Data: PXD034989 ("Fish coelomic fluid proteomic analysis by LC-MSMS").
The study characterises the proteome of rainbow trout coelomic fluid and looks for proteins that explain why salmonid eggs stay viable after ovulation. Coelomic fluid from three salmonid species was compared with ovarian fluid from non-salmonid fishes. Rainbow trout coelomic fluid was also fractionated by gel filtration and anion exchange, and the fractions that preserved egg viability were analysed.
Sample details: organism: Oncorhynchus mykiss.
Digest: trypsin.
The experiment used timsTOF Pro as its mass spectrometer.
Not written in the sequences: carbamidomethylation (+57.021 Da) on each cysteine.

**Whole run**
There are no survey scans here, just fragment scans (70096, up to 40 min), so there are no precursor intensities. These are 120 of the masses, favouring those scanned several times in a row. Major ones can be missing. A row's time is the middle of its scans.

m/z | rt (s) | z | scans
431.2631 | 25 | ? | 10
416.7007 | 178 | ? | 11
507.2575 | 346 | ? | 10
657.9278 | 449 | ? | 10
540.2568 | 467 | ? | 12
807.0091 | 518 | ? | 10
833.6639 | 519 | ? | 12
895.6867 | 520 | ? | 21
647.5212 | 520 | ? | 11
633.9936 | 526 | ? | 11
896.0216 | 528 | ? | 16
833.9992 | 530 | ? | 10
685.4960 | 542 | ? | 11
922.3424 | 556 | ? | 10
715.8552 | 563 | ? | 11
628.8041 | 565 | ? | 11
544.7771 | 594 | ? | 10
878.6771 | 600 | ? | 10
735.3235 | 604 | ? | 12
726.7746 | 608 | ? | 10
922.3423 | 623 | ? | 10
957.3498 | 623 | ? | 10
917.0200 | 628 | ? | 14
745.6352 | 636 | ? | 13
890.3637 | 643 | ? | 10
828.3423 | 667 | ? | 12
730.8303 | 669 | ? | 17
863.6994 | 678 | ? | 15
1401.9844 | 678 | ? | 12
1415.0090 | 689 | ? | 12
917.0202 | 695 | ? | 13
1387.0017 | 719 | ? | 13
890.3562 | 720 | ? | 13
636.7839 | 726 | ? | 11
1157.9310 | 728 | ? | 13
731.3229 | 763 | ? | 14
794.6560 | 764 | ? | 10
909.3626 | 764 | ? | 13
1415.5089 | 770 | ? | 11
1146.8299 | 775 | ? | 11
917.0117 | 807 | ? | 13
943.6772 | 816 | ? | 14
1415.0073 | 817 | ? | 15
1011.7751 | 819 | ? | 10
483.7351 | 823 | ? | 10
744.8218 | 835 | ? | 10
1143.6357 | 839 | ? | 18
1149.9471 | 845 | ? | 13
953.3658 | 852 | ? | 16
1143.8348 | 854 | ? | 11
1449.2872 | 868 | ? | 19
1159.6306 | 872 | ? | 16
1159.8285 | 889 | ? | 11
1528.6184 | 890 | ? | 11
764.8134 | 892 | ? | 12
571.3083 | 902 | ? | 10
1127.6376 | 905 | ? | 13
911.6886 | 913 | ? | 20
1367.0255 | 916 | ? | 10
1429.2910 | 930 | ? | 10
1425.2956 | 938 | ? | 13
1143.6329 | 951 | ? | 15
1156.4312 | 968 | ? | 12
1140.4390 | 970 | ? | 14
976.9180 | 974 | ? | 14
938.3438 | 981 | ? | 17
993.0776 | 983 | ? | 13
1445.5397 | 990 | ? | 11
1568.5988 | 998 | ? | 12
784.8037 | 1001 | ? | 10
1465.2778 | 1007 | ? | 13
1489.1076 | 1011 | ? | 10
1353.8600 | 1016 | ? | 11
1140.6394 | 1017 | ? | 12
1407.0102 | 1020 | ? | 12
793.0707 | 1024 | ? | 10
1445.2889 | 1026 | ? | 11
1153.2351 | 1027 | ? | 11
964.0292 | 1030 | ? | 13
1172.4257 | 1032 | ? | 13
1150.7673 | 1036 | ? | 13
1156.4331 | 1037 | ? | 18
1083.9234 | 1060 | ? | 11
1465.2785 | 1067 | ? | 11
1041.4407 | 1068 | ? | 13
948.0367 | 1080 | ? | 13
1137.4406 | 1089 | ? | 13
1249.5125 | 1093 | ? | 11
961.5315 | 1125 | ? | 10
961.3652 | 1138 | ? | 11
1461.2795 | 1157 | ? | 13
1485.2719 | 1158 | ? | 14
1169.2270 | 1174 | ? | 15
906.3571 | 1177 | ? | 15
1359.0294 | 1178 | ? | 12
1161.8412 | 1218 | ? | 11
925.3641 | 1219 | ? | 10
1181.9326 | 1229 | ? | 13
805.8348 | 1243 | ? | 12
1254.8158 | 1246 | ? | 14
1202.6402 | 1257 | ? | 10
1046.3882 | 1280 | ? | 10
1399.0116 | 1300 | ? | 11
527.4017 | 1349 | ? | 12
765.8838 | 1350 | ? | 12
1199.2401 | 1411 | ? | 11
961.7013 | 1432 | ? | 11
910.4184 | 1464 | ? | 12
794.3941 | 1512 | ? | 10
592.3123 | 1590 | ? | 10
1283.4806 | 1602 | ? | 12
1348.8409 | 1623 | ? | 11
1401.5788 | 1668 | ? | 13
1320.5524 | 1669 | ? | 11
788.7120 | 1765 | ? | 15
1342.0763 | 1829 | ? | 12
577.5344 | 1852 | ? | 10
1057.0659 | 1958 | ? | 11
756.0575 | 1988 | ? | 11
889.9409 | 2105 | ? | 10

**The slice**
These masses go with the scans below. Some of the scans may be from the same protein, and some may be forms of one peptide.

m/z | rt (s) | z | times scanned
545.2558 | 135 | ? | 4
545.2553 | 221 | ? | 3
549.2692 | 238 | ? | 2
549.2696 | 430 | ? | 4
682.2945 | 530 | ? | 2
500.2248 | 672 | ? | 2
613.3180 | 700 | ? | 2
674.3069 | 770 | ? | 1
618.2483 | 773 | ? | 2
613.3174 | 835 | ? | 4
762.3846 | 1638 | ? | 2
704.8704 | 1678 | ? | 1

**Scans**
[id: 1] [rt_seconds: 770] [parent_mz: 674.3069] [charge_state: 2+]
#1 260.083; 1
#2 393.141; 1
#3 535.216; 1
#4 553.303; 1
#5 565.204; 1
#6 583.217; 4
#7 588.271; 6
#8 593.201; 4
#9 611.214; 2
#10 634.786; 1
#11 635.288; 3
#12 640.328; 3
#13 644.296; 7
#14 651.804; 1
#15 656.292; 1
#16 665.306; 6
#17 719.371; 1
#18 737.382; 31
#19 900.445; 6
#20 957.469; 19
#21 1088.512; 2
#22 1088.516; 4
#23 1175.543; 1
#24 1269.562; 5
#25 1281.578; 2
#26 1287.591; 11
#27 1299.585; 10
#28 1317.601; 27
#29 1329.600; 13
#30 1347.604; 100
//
Annotation: {"y4": 553.303, "y5": 640.328, "y6": 737.382, "y7": 900.445, "y8": 957.469, "y9": 1088.512, "y10": 1175.543, "y10 2+": 588.271, "b3": 260.083, "b6": 611.214, "y6-H2O": 719.371, "b6-H2O": 593.201, "a6": 583.217}
First choice: GDSMGYPSDYKK
Assignment confidence: probable, 90%
Not ruled out: none in contention
Protein: Secreted phosphoprotein 1 (GSONMT00021802001, A0A060X094, Oncorhynchus mykiss)

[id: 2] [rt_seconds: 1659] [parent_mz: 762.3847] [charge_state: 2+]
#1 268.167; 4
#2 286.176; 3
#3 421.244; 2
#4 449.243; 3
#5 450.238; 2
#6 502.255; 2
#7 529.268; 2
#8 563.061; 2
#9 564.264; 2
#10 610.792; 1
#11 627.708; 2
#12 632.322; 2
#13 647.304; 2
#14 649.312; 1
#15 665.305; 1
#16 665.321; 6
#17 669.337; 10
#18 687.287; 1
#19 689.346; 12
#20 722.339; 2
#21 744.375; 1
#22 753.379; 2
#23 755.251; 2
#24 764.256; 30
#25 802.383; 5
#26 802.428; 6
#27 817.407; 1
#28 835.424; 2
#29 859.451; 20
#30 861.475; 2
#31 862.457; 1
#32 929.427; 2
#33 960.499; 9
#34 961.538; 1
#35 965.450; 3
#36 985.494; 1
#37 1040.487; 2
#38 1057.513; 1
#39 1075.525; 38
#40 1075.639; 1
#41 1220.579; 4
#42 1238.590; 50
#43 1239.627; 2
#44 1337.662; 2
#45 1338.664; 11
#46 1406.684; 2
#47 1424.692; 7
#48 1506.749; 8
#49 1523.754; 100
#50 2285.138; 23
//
Annotation: {"y5": 632.322, "y6": 689.346, "y7": 802.428, "y8": 859.451, "y9": 960.499, "y10": 1075.525, "y11": 1238.590, "y12": 1337.662, "y12 2+": 669.337, "y13": 1424.692, "b3": 286.176, "b4": 449.243, "b5": 564.264, "b6": 665.321, "b7": 722.339, "b8": 835.424, "y10-H2O": 1057.513, "y10-H2O 2+": 529.268, "y11-H2O": 1220.579, "y11-H2O 2+": 610.792, "y13-H2O": 1406.684, "b3-H2O": 268.167, "b6-H2O": 647.304, "b8-H2O": 817.407, "a4": 421.244, "parent-H2O 2+": 753.379, "parent": 1523.754}
First choice: VSVYDTGLGNEIEK
Assignment confidence: secure, 99%
Not ruled out: none in contention
Protein: Secreted phosphoprotein 1 (GSONMT00021802001, A0A060X094, Oncorhynchus mykiss)

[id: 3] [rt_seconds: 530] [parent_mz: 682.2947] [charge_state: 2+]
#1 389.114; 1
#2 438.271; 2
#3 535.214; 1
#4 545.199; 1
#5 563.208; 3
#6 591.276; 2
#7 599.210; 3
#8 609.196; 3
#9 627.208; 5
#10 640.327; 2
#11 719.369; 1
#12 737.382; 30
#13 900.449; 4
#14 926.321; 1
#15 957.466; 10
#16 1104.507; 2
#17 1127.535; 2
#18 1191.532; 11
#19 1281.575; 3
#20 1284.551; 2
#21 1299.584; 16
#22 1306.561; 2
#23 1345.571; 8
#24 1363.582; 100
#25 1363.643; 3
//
Relative to scan 1, the neutral mass is about 15.98 Da heavier. The peaks in common include scan 1's y5, y6, y7 and y8. Shifted by that mass: scan 1's y9 to 1104.507, y10 to 1191.532.
Annotation: {"y3": 438.271, "y5": 640.327, "y6": 737.382, "y7": 900.449, "y8": 957.466, "y9": 1104.507, "y10": 1191.532, "y11": 1306.561, "b6": 627.208, "b9": 926.321, "y6-H2O": 719.369, "y10-CH4SO": 1127.535, "b4-H2O": 389.114, "b6-CH4SO": 563.208, "b6-H2O": 609.196, "a6": 599.210, "parent": 1363.582, "int PSDYK": 591.276}
First choice: GDSM[Oxidation]GYPSDYKK
Assignment confidence: secure, 99%
Not ruled out: none in contention
Protein: Secreted phosphoprotein 1 (GSONMT00021802001, A0A060X094, Oncorhynchus mykiss)

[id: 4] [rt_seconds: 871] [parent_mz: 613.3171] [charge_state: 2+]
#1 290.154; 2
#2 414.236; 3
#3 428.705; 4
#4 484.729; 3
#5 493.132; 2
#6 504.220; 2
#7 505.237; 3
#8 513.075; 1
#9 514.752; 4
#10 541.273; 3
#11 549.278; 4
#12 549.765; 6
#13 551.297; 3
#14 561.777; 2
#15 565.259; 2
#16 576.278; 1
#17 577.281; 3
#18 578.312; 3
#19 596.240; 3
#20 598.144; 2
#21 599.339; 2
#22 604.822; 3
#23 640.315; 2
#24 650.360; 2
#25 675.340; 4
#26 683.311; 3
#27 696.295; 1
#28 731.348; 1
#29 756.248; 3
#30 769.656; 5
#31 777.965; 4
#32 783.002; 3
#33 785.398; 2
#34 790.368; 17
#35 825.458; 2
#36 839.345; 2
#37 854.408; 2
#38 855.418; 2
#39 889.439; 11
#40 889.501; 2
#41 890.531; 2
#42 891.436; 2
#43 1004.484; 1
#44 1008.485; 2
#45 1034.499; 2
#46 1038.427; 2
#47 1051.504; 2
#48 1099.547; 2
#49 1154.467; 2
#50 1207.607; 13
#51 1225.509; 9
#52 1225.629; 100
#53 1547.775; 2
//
Annotation: {"y4": 505.237, "y5": 576.278, "y6": 675.340, "y7": 790.368, "y8": 889.439, "y10 2+": 549.278, "b5": 551.297, "b6": 650.360, "b10": 1051.504, "y9-H2O": 1008.485, "b10-NH3": 1034.499, "parent": 1225.629}
First choice: KAHVDVASQDR
Assignment confidence: secure, 99%
Not ruled out: none in contention
Protein: Secreted phosphoprotein 1 (GSONMT00021802001, A0A060X094, Oncorhynchus mykiss)

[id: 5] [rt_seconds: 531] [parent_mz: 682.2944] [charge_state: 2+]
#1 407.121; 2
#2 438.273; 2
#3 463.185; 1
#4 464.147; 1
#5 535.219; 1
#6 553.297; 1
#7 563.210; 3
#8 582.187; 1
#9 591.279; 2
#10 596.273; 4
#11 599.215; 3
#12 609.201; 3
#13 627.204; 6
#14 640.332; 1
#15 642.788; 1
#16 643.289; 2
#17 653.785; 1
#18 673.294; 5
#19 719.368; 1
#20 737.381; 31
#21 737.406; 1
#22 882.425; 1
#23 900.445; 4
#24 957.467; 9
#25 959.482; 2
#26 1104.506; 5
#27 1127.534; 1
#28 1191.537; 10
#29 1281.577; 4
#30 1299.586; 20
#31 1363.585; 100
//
Same precursor as scan 3 and at about the same time. Shared peaks include scan 3's b6, y3, y5, y6, y7, y8, y9 and y10.
Annotation: {"y3": 438.273, "y4": 553.297, "y5": 640.332, "y6": 737.381, "y7": 900.445, "y8": 957.467, "y9": 1104.506, "y10": 1191.537, "y10 2+": 596.273, "y11 2+": 653.785, "b4": 407.121, "b5": 464.147, "b6": 627.204, "y6-H2O": 719.368, "y7-H2O": 882.425, "y10-CH4SO": 1127.534, "b6-CH4SO": 563.210, "b6-H2O": 609.201, "a6": 599.215, "parent-H2O 2+": 673.294, "parent": 1363.585, "int YPSD": 463.185, "int PSDYK": 591.279}
First choice: GDSM[Oxidation]GYPSDYKK
Assignment confidence: secure, 99%
Not ruled out: none in contention
Protein: Secreted phosphoprotein 1 (GSONMT00021802001, A0A060X094, Oncorhynchus mykiss)

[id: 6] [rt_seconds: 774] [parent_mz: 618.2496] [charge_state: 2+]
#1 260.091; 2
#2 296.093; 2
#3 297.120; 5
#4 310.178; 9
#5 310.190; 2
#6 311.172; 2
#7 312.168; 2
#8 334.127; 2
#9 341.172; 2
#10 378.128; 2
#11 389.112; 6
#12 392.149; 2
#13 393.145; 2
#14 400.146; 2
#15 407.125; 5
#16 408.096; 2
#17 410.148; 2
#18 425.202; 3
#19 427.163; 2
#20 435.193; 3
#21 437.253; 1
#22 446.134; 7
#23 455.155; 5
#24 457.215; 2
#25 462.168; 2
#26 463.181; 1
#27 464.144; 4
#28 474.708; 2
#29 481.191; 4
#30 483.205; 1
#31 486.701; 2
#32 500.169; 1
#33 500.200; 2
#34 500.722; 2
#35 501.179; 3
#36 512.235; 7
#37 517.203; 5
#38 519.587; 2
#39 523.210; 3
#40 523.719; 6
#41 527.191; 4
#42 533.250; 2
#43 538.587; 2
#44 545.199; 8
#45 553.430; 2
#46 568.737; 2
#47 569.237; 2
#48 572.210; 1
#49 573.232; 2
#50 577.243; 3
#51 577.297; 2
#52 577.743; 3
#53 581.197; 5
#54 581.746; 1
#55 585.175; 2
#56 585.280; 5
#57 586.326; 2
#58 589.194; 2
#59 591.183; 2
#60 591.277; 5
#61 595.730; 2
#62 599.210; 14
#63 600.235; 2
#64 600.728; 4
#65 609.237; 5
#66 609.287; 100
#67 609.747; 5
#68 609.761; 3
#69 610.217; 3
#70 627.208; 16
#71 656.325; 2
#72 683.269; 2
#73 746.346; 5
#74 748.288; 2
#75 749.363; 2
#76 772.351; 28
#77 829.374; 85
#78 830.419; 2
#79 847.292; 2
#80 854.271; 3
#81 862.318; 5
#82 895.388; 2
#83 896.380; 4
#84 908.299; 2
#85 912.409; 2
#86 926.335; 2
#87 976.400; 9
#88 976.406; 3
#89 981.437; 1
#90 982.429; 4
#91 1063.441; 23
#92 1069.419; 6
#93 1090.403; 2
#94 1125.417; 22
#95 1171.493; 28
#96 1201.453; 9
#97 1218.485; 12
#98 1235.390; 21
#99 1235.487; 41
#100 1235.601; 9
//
Against scan 5, this peptide measures about 128.09 Da lighter. The peaks in common include that scan's b4, b5 and b6. Moved by the same mass: scan 5's y3 to 310.178 (y2 here), y4 to 425.202 (y3 here), y5 to 512.235 (y4 here), y6 to 609.287 (y5 here), y7 to 772.351 (y6 here).
Annotation: {"y2": 310.178, "y3": 425.202, "y4": 512.235, "y5": 609.287, "y6": 772.351, "y7": 829.374, "y8": 976.406, "y9": 1063.441, "b3": 260.091, "b4": 407.125, "b5": 464.144, "b6": 627.208, "y5-H2O": 591.277, "y8-CH4SO": 912.409, "b4-H2O": 389.112, "b5-CH4SO": 400.146, "b5-H2O": 446.134, "b9-CH4SO": 862.318, "a6": 599.210, "parent-H2O 2+": 609.237, "parent": 1235.487, "int YPSD": 463.181}
First choice: GDSM[Oxidation]GYPSDYK
Assignment confidence: secure, 99%
Not ruled out: none in contention
Protein: Secreted phosphoprotein 1 (GSONMT00021802001, A0A060X094, Oncorhynchus mykiss)

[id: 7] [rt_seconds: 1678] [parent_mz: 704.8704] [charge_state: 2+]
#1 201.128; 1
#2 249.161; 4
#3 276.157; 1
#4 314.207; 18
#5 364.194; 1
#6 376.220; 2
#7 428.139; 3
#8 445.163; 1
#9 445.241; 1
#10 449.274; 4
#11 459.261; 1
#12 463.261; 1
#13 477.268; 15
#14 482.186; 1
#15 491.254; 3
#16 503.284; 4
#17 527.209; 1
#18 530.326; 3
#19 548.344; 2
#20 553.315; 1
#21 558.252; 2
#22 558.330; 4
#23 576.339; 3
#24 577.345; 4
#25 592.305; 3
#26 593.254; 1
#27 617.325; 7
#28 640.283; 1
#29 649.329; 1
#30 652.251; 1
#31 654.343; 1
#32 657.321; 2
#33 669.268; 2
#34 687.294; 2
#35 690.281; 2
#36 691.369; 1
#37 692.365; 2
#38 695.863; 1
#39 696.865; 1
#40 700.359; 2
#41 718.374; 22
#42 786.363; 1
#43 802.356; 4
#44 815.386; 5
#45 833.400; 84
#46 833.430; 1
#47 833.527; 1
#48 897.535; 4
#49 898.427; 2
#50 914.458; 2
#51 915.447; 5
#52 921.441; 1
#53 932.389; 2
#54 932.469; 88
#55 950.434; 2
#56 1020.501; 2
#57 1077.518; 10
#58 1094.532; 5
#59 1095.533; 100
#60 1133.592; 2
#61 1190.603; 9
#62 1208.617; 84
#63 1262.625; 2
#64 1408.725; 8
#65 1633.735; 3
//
Annotation: {"y2": 276.157, "y4": 503.284, "y5": 617.325, "y6": 718.374, "y7": 833.400, "y8": 932.469, "y9": 1095.533, "y10": 1208.617, "b3": 314.207, "b4": 477.268, "b5": 576.339, "b6": 691.369, "b9": 1020.501, "b10": 1133.592, "b11": 1262.625, "y6-H2O": 700.359, "y7-H2O": 815.386, "y8-H2O": 914.458, "y8-NH3": 915.447, "y9-H2O": 1077.518, "y10-H2O": 1190.603, "b4-H2O": 459.261, "b5-H2O": 558.330, "a4": 449.274, "a5": 548.344, "parent-H2O 2+": 695.863, "parent": 1408.725, "int IYVD": 491.254}
First choice: SIIYVDTNNIEK
Assignment confidence: secure, 99%
Not ruled out: none in contention
Protein: Secreted phosphoprotein 1 (GSONMT00021802001, A0A060X094, Oncorhynchus mykiss)

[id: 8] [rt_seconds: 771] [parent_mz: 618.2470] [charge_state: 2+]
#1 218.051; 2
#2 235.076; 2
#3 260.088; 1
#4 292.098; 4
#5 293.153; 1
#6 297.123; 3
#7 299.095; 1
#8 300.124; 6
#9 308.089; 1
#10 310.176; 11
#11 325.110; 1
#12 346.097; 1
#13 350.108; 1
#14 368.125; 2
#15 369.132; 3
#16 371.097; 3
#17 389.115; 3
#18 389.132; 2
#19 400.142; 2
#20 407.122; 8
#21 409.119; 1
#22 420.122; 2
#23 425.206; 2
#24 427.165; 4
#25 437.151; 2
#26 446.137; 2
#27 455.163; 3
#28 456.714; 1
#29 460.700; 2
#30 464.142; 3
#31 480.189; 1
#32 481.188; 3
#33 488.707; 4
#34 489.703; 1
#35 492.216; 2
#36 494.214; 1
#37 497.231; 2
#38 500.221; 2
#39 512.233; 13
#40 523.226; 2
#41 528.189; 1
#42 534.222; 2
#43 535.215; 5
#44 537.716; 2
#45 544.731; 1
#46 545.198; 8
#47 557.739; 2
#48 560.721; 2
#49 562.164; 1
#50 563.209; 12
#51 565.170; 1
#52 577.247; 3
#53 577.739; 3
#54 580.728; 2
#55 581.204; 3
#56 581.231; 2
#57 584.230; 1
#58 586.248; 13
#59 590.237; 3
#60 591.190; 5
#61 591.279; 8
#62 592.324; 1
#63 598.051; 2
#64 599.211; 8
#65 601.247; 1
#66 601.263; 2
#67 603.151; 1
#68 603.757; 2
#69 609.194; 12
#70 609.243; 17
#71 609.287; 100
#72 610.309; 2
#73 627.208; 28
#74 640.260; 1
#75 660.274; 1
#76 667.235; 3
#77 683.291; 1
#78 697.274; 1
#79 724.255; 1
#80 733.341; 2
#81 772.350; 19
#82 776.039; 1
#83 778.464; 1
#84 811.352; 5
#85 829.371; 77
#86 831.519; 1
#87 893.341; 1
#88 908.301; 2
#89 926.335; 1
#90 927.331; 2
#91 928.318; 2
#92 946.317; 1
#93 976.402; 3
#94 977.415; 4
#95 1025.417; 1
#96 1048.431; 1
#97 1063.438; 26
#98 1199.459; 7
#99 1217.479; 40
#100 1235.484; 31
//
The same precursor as scan 6 and at about the same time. Shared peaks include scan 6's y2, y3, y4, y5, y6, y7, y8 and y9.
Annotation: {"y2": 310.176, "y3": 425.206, "y4": 512.233, "y5": 609.287, "y6": 772.350, "y7": 829.371, "y8": 976.402, "y8 2+": 488.707, "y9": 1063.438, "b3": 260.088, "b4": 407.122, "b5": 464.142, "b6": 627.208, "b7": 724.255, "y2-NH3": 293.153, "y5-H2O": 591.279, "y8-NH3 2+": 480.189, "y10-H2O 2+": 580.728, "b4-H2O": 389.115, "b5-H2O": 446.137, "b6-CH4SO": 563.209, "b6-H2O": 609.194, "b9-H2O": 908.301, "a6": 599.211, "parent-CH4SO 2+": 586.248, "parent-H2O 2+": 609.243, "parent": 1235.484, "int SM[Oxidation]": 235.076, "int SM[Oxidation]G": 292.098, "int M[Oxidation]GY": 368.125, "y10-H2O 2+ isotope": 581.231}
First choice: GDSM[Oxidation]GYPSDYK
Assignment confidence: secure, 99%
Not ruled out: none in contention
Protein: Secreted phosphoprotein 1 (GSONMT00021802001, A0A060X094, Oncorhynchus mykiss)

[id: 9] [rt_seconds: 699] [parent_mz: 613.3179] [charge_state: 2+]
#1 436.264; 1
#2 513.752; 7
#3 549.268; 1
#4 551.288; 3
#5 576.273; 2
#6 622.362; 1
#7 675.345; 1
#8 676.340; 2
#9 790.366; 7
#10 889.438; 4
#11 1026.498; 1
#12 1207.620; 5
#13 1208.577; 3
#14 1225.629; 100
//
Same precursor as scan 4, but 3 min earlier. The peaks in common include that scan's b5, y5, y6, y7, y8 and y10 2+.
Annotation: {"y5": 576.273, "y6": 675.345, "y7": 790.366, "y8": 889.438, "y9": 1026.498, "y9 2+": 513.752, "y10 2+": 549.268, "b4": 436.264, "b5": 551.288, "parent": 1225.629}
First choice: KAHVDVASQDR
Assignment confidence: secure, 99%
Not ruled out: none in contention
Protein: Secreted phosphoprotein 1 (GSONMT00021802001, A0A060X094, Oncorhynchus mykiss)

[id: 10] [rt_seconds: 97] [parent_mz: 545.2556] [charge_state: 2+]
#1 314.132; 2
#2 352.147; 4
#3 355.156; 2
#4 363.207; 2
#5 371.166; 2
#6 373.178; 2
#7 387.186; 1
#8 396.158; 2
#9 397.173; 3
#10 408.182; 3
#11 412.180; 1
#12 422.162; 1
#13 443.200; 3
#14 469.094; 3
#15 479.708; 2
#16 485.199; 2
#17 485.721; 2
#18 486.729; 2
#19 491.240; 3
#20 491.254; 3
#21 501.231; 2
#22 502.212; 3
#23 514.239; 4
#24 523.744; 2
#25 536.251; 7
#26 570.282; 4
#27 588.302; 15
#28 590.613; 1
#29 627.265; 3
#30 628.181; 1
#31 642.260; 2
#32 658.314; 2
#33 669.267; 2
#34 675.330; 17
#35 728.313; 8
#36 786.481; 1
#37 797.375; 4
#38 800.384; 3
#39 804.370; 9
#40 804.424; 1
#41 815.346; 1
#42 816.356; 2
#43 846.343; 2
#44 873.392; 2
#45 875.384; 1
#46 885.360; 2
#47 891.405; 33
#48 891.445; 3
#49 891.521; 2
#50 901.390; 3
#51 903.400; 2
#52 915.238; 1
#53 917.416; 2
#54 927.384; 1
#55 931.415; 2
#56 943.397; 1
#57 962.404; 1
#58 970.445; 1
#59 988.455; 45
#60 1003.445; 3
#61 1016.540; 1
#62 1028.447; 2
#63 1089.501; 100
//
Annotation: {"y4": 491.240, "y5": 588.302, "y6": 675.330, "y7": 804.370, "y8": 891.405, "y9": 988.455, "b5": 502.212, "b7": 728.313, "b8": 815.346, "b9": 943.397, "y5-H2O": 570.282, "y8-H2O": 873.392, "y9-H2O": 970.445, "y9-H2O 2+": 485.721, "b4-H2O": 397.173, "parent-H2O 2+": 536.251, "parent": 1089.501, "int PSE": 314.132, "int PSESPE": 627.265}
First choice: TPSESPESQK
Assignment confidence: secure, 99%
Not ruled out: none in contention
Protein: Secreted phosphoprotein 1 (GSONMT00021802001, A0A060X094, Oncorhynchus mykiss)

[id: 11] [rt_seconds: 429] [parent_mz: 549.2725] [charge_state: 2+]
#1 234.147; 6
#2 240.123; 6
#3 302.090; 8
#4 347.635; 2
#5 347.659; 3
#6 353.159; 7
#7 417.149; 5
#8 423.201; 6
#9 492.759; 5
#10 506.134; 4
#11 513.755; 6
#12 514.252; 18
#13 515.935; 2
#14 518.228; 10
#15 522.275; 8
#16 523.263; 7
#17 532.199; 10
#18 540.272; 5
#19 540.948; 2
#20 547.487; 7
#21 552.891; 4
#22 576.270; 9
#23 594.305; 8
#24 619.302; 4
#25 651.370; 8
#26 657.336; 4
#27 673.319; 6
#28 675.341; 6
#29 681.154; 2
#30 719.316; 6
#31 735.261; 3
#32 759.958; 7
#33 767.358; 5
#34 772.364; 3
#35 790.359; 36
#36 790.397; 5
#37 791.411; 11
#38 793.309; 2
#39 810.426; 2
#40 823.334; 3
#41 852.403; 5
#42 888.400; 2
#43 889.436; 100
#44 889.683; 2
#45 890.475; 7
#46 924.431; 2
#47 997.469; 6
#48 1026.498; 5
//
Against scan 4, this peptide measures about 128.09 Da lighter. Recurring here: that scan's y5, y6, y7 and y8. Moved by the same mass: scan 4's b5 to 423.201 (b4 here), b6 to 522.275 (b5 here).
Annotation: {"y5": 576.270, "y6": 675.341, "y7": 790.359, "y8": 889.436, "y9": 1026.498, "y9 2+": 513.755, "b4": 423.201, "b5": 522.275, "y6-H2O": 657.336, "y7-H2O": 772.364, "b8-H2O": 790.397, "parent-H2O 2+": 540.272}
First choice: AHVDVASQDR
Assignment confidence: secure, 99%
Not ruled out: none in contention
Protein: Secreted phosphoprotein 1 (GSONMT00021802001, A0A060X094, Oncorhynchus mykiss)

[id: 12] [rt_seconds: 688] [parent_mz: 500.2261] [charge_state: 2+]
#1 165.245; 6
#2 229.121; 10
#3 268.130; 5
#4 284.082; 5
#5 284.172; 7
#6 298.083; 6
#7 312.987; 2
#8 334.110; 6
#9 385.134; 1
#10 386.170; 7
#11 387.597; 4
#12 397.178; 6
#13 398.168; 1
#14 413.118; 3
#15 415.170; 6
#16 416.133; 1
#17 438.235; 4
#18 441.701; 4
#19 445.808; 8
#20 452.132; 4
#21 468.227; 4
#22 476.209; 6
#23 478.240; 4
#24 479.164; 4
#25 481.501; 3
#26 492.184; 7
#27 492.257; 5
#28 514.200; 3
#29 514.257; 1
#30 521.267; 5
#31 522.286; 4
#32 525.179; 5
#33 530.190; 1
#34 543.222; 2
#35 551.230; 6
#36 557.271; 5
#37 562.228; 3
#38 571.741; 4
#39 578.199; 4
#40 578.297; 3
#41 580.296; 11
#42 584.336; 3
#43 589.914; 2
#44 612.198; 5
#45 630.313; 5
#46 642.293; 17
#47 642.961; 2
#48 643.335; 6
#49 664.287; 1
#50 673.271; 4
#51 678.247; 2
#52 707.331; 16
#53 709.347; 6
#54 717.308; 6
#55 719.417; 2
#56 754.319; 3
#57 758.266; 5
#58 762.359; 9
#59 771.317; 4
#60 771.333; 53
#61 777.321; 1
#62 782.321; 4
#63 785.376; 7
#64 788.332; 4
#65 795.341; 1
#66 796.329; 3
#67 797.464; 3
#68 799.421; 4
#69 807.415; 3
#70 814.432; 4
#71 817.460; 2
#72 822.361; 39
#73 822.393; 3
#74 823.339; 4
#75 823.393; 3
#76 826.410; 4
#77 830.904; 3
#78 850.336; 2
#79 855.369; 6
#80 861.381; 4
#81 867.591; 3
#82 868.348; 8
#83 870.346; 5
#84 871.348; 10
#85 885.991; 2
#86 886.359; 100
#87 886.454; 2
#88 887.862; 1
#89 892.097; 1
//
Annotation: {"y4": 438.235, "y6": 642.293, "y7": 771.333, "y7 2+": 386.170, "y8": 886.359, "b2": 229.121, "b5": 562.228, "b7": 796.329, "y6-CH4SO": 578.297, "y7-NH3": 754.319, "y8-CH4SO": 822.361, "y8-H2O": 868.348, "b4-H2O": 397.178, "parent-CH4SO 2+": 468.227, "int EGM[Oxidation]": 334.110}
First choice: IDEGM[Oxidation]YAGK
Assignment confidence: probable, 95%
Not ruled out: none in contention
Protein: Secreted phosphoprotein 1 (GSONMT00021802001, A0A060X094, Oncorhynchus mykiss)

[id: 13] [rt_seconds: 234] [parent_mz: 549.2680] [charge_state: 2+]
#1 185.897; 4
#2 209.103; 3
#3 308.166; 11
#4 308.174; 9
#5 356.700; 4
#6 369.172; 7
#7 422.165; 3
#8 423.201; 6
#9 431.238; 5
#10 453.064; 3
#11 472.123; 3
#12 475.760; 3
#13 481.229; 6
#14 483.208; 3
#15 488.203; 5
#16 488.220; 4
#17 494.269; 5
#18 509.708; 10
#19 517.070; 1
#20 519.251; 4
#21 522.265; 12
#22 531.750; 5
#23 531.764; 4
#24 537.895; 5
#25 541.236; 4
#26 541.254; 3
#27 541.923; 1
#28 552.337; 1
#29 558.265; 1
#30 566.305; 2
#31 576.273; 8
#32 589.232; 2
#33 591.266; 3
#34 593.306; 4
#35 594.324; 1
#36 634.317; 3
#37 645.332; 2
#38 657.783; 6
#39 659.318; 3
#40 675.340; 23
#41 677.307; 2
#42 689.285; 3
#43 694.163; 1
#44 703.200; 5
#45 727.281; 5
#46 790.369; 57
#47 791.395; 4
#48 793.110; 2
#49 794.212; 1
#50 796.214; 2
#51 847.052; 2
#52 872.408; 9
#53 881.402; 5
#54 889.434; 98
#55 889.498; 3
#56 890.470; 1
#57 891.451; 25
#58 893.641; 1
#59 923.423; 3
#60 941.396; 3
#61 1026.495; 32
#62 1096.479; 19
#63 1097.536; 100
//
Same precursor as scan 11, but 3 min earlier. Shared peaks include that scan's b4, b5, y5, y6, y7, y8 and y9.
Annotation: {"y5": 576.273, "y6": 675.340, "y7": 790.369, "y8": 889.434, "y9": 1026.495, "b2": 209.103, "b3": 308.174, "b4": 423.201, "b5": 522.265, "b6": 593.306, "b9": 923.423, "y4-NH3": 488.203, "y5-H2O": 558.265, "y8-NH3": 872.408, "a5": 494.269, "parent": 1097.536}
First choice: AHVDVASQDR
Assignment confidence: secure, 99%
Not ruled out: none in contention
Protein: Secreted phosphoprotein 1 (GSONMT00021802001, A0A060X094, Oncorhynchus mykiss)

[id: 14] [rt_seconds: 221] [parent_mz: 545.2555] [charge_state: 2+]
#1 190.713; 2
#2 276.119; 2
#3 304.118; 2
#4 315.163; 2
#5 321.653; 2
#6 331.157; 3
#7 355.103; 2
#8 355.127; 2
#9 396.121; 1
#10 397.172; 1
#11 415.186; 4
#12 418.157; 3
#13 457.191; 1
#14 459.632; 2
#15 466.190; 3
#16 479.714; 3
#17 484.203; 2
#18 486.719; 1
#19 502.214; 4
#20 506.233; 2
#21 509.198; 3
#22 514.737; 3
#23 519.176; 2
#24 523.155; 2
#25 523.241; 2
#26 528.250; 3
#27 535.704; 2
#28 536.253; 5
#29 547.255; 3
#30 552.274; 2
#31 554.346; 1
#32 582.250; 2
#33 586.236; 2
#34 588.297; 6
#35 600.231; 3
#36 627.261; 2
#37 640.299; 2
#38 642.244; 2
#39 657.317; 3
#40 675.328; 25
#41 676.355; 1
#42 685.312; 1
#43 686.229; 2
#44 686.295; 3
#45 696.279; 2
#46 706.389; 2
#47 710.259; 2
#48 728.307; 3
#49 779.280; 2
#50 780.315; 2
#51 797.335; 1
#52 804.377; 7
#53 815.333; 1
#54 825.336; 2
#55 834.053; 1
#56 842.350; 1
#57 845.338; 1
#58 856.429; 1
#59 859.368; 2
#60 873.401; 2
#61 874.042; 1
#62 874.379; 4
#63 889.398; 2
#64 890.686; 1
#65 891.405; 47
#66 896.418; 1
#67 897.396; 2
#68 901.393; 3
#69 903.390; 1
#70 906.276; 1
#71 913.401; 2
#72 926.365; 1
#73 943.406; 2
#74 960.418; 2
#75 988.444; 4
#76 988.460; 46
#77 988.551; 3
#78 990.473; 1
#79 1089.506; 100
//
Same precursor as scan 10, but 2 min later. Shared peaks include that scan's b7, b8, b9, y5, y6, y7, y8 and y9.
Annotation: {"y5": 588.297, "y6": 675.328, "y7": 804.377, "y8": 891.405, "y9": 988.460, "b4": 415.186, "b5": 502.214, "b7": 728.307, "b8": 815.333, "b9": 943.406, "y6-H2O": 657.317, "y8-H2O": 873.401, "y8-NH3": 874.379, "b4-H2O": 397.172, "b5-H2O": 484.203, "b8-H2O": 797.335, "b9-NH3": 926.365, "parent-H2O 2+": 536.253, "parent": 1089.506, "int PSESPE": 627.261}
First choice: TPSESPESQK
Assignment confidence: secure, 99%
Not ruled out: none in contention
Protein: Secreted phosphoprotein 1 (GSONMT00021802001, A0A060X094, Oncorhynchus mykiss)

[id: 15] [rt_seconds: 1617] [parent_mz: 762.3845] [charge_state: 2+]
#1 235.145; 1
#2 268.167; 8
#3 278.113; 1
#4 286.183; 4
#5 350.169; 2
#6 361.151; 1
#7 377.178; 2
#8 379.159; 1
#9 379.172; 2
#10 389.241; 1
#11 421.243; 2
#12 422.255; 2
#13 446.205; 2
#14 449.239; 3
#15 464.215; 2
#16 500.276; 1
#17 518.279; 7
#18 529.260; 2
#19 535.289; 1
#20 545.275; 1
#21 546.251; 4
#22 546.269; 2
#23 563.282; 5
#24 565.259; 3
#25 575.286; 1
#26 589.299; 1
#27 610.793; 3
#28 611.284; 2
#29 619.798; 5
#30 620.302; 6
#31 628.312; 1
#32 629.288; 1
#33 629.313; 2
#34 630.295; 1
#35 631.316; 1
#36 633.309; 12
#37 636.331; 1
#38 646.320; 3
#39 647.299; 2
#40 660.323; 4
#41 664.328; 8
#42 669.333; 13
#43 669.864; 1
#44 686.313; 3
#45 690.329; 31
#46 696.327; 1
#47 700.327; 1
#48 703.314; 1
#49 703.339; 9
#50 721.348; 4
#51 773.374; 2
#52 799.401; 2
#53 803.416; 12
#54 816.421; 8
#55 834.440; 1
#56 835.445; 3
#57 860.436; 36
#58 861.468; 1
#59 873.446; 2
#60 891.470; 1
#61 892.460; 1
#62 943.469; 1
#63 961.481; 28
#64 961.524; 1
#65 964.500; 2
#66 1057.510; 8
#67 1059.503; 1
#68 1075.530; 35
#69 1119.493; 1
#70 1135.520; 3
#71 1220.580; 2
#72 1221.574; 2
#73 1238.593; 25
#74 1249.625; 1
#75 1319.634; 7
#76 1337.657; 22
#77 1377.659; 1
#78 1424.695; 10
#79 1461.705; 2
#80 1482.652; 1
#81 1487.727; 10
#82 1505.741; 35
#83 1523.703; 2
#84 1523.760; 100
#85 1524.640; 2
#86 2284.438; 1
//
Same precursor as scan 2. Recurring here: that scan's b4, y10, y11, y12, y12 2+ and y13.
Annotation: {"y3": 389.241, "y4": 518.279, "y10": 1075.530, "y11": 1238.593, "y11 2+": 619.798, "y12": 1337.657, "y12 2+": 669.333, "y13": 1424.695, "b4": 449.239, "b11": 1135.520, "b13": 1377.659, "y4-H2O": 500.276, "y9-NH3": 943.469, "y10-H2O": 1057.510, "y10-H2O 2+": 529.260, "y11-H2O": 1220.580, "y11-NH3": 1221.574, "y11-H2O 2+": 610.793, "y11-NH3 2+": 611.284, "y12-H2O": 1319.634, "y12-H2O 2+": 660.323, "b3-H2O": 268.167, "b5-H2O": 546.251, "b6-H2O": 647.299, "a4": 421.243, "parent": 1523.760, "int SVY": 350.169, "y11 2+ isotope": 620.302}
First choice: VSVYDTGLGNEIEK
Assignment confidence: secure, 99%
Not ruled out: none in contention
Protein: Secreted phosphoprotein 1 (GSONMT00021802001, A0A060X094, Oncorhynchus mykiss)

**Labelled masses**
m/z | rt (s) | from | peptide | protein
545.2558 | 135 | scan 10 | TPSESPESQK | Secreted phosphoprotein 1 (A0A060X094)
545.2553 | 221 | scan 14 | TPSESPESQK | Secreted phosphoprotein 1 (A0A060X094)
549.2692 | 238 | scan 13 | AHVDVASQDR | Secreted phosphoprotein 1 (A0A060X094)
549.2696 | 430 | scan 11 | AHVDVASQDR | Secreted phosphoprotein 1 (A0A060X094)
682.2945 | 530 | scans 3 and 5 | GDSM[Oxidation]GYPSDYKK | Secreted phosphoprotein 1 (A0A060X094)
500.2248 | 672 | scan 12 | IDEGM[Oxidation]YAGK | Secreted phosphoprotein 1 (A0A060X094)
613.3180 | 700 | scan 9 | KAHVDVASQDR | Secreted phosphoprotein 1 (A0A060X094)
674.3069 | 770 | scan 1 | GDSMGYPSDYKK | Secreted phosphoprotein 1 (A0A060X094)
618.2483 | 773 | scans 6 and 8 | GDSM[Oxidation]GYPSDYK | Secreted phosphoprotein 1 (A0A060X094)
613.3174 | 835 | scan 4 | KAHVDVASQDR | Secreted phosphoprotein 1 (A0A060X094)
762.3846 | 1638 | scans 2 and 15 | VSVYDTGLGNEIEK | Secreted phosphoprotein 1 (A0A060X094)
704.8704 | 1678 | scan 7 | SIIYVDTNNIEK | Secreted phosphoprotein 1 (A0A060X094)

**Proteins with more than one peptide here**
- Scans 1, 2, 3, 4, 5, 6, 7, 8, 9, 10, 11, 12, 13, 14 and 15: 8 peptides of Secreted phosphoprotein 1 (GSONMT00021802001, A0A060X094, Oncorhynchus mykiss). These scans cover residues 144-167, 178-186, 188-201 and 243-263 of its 350 residues.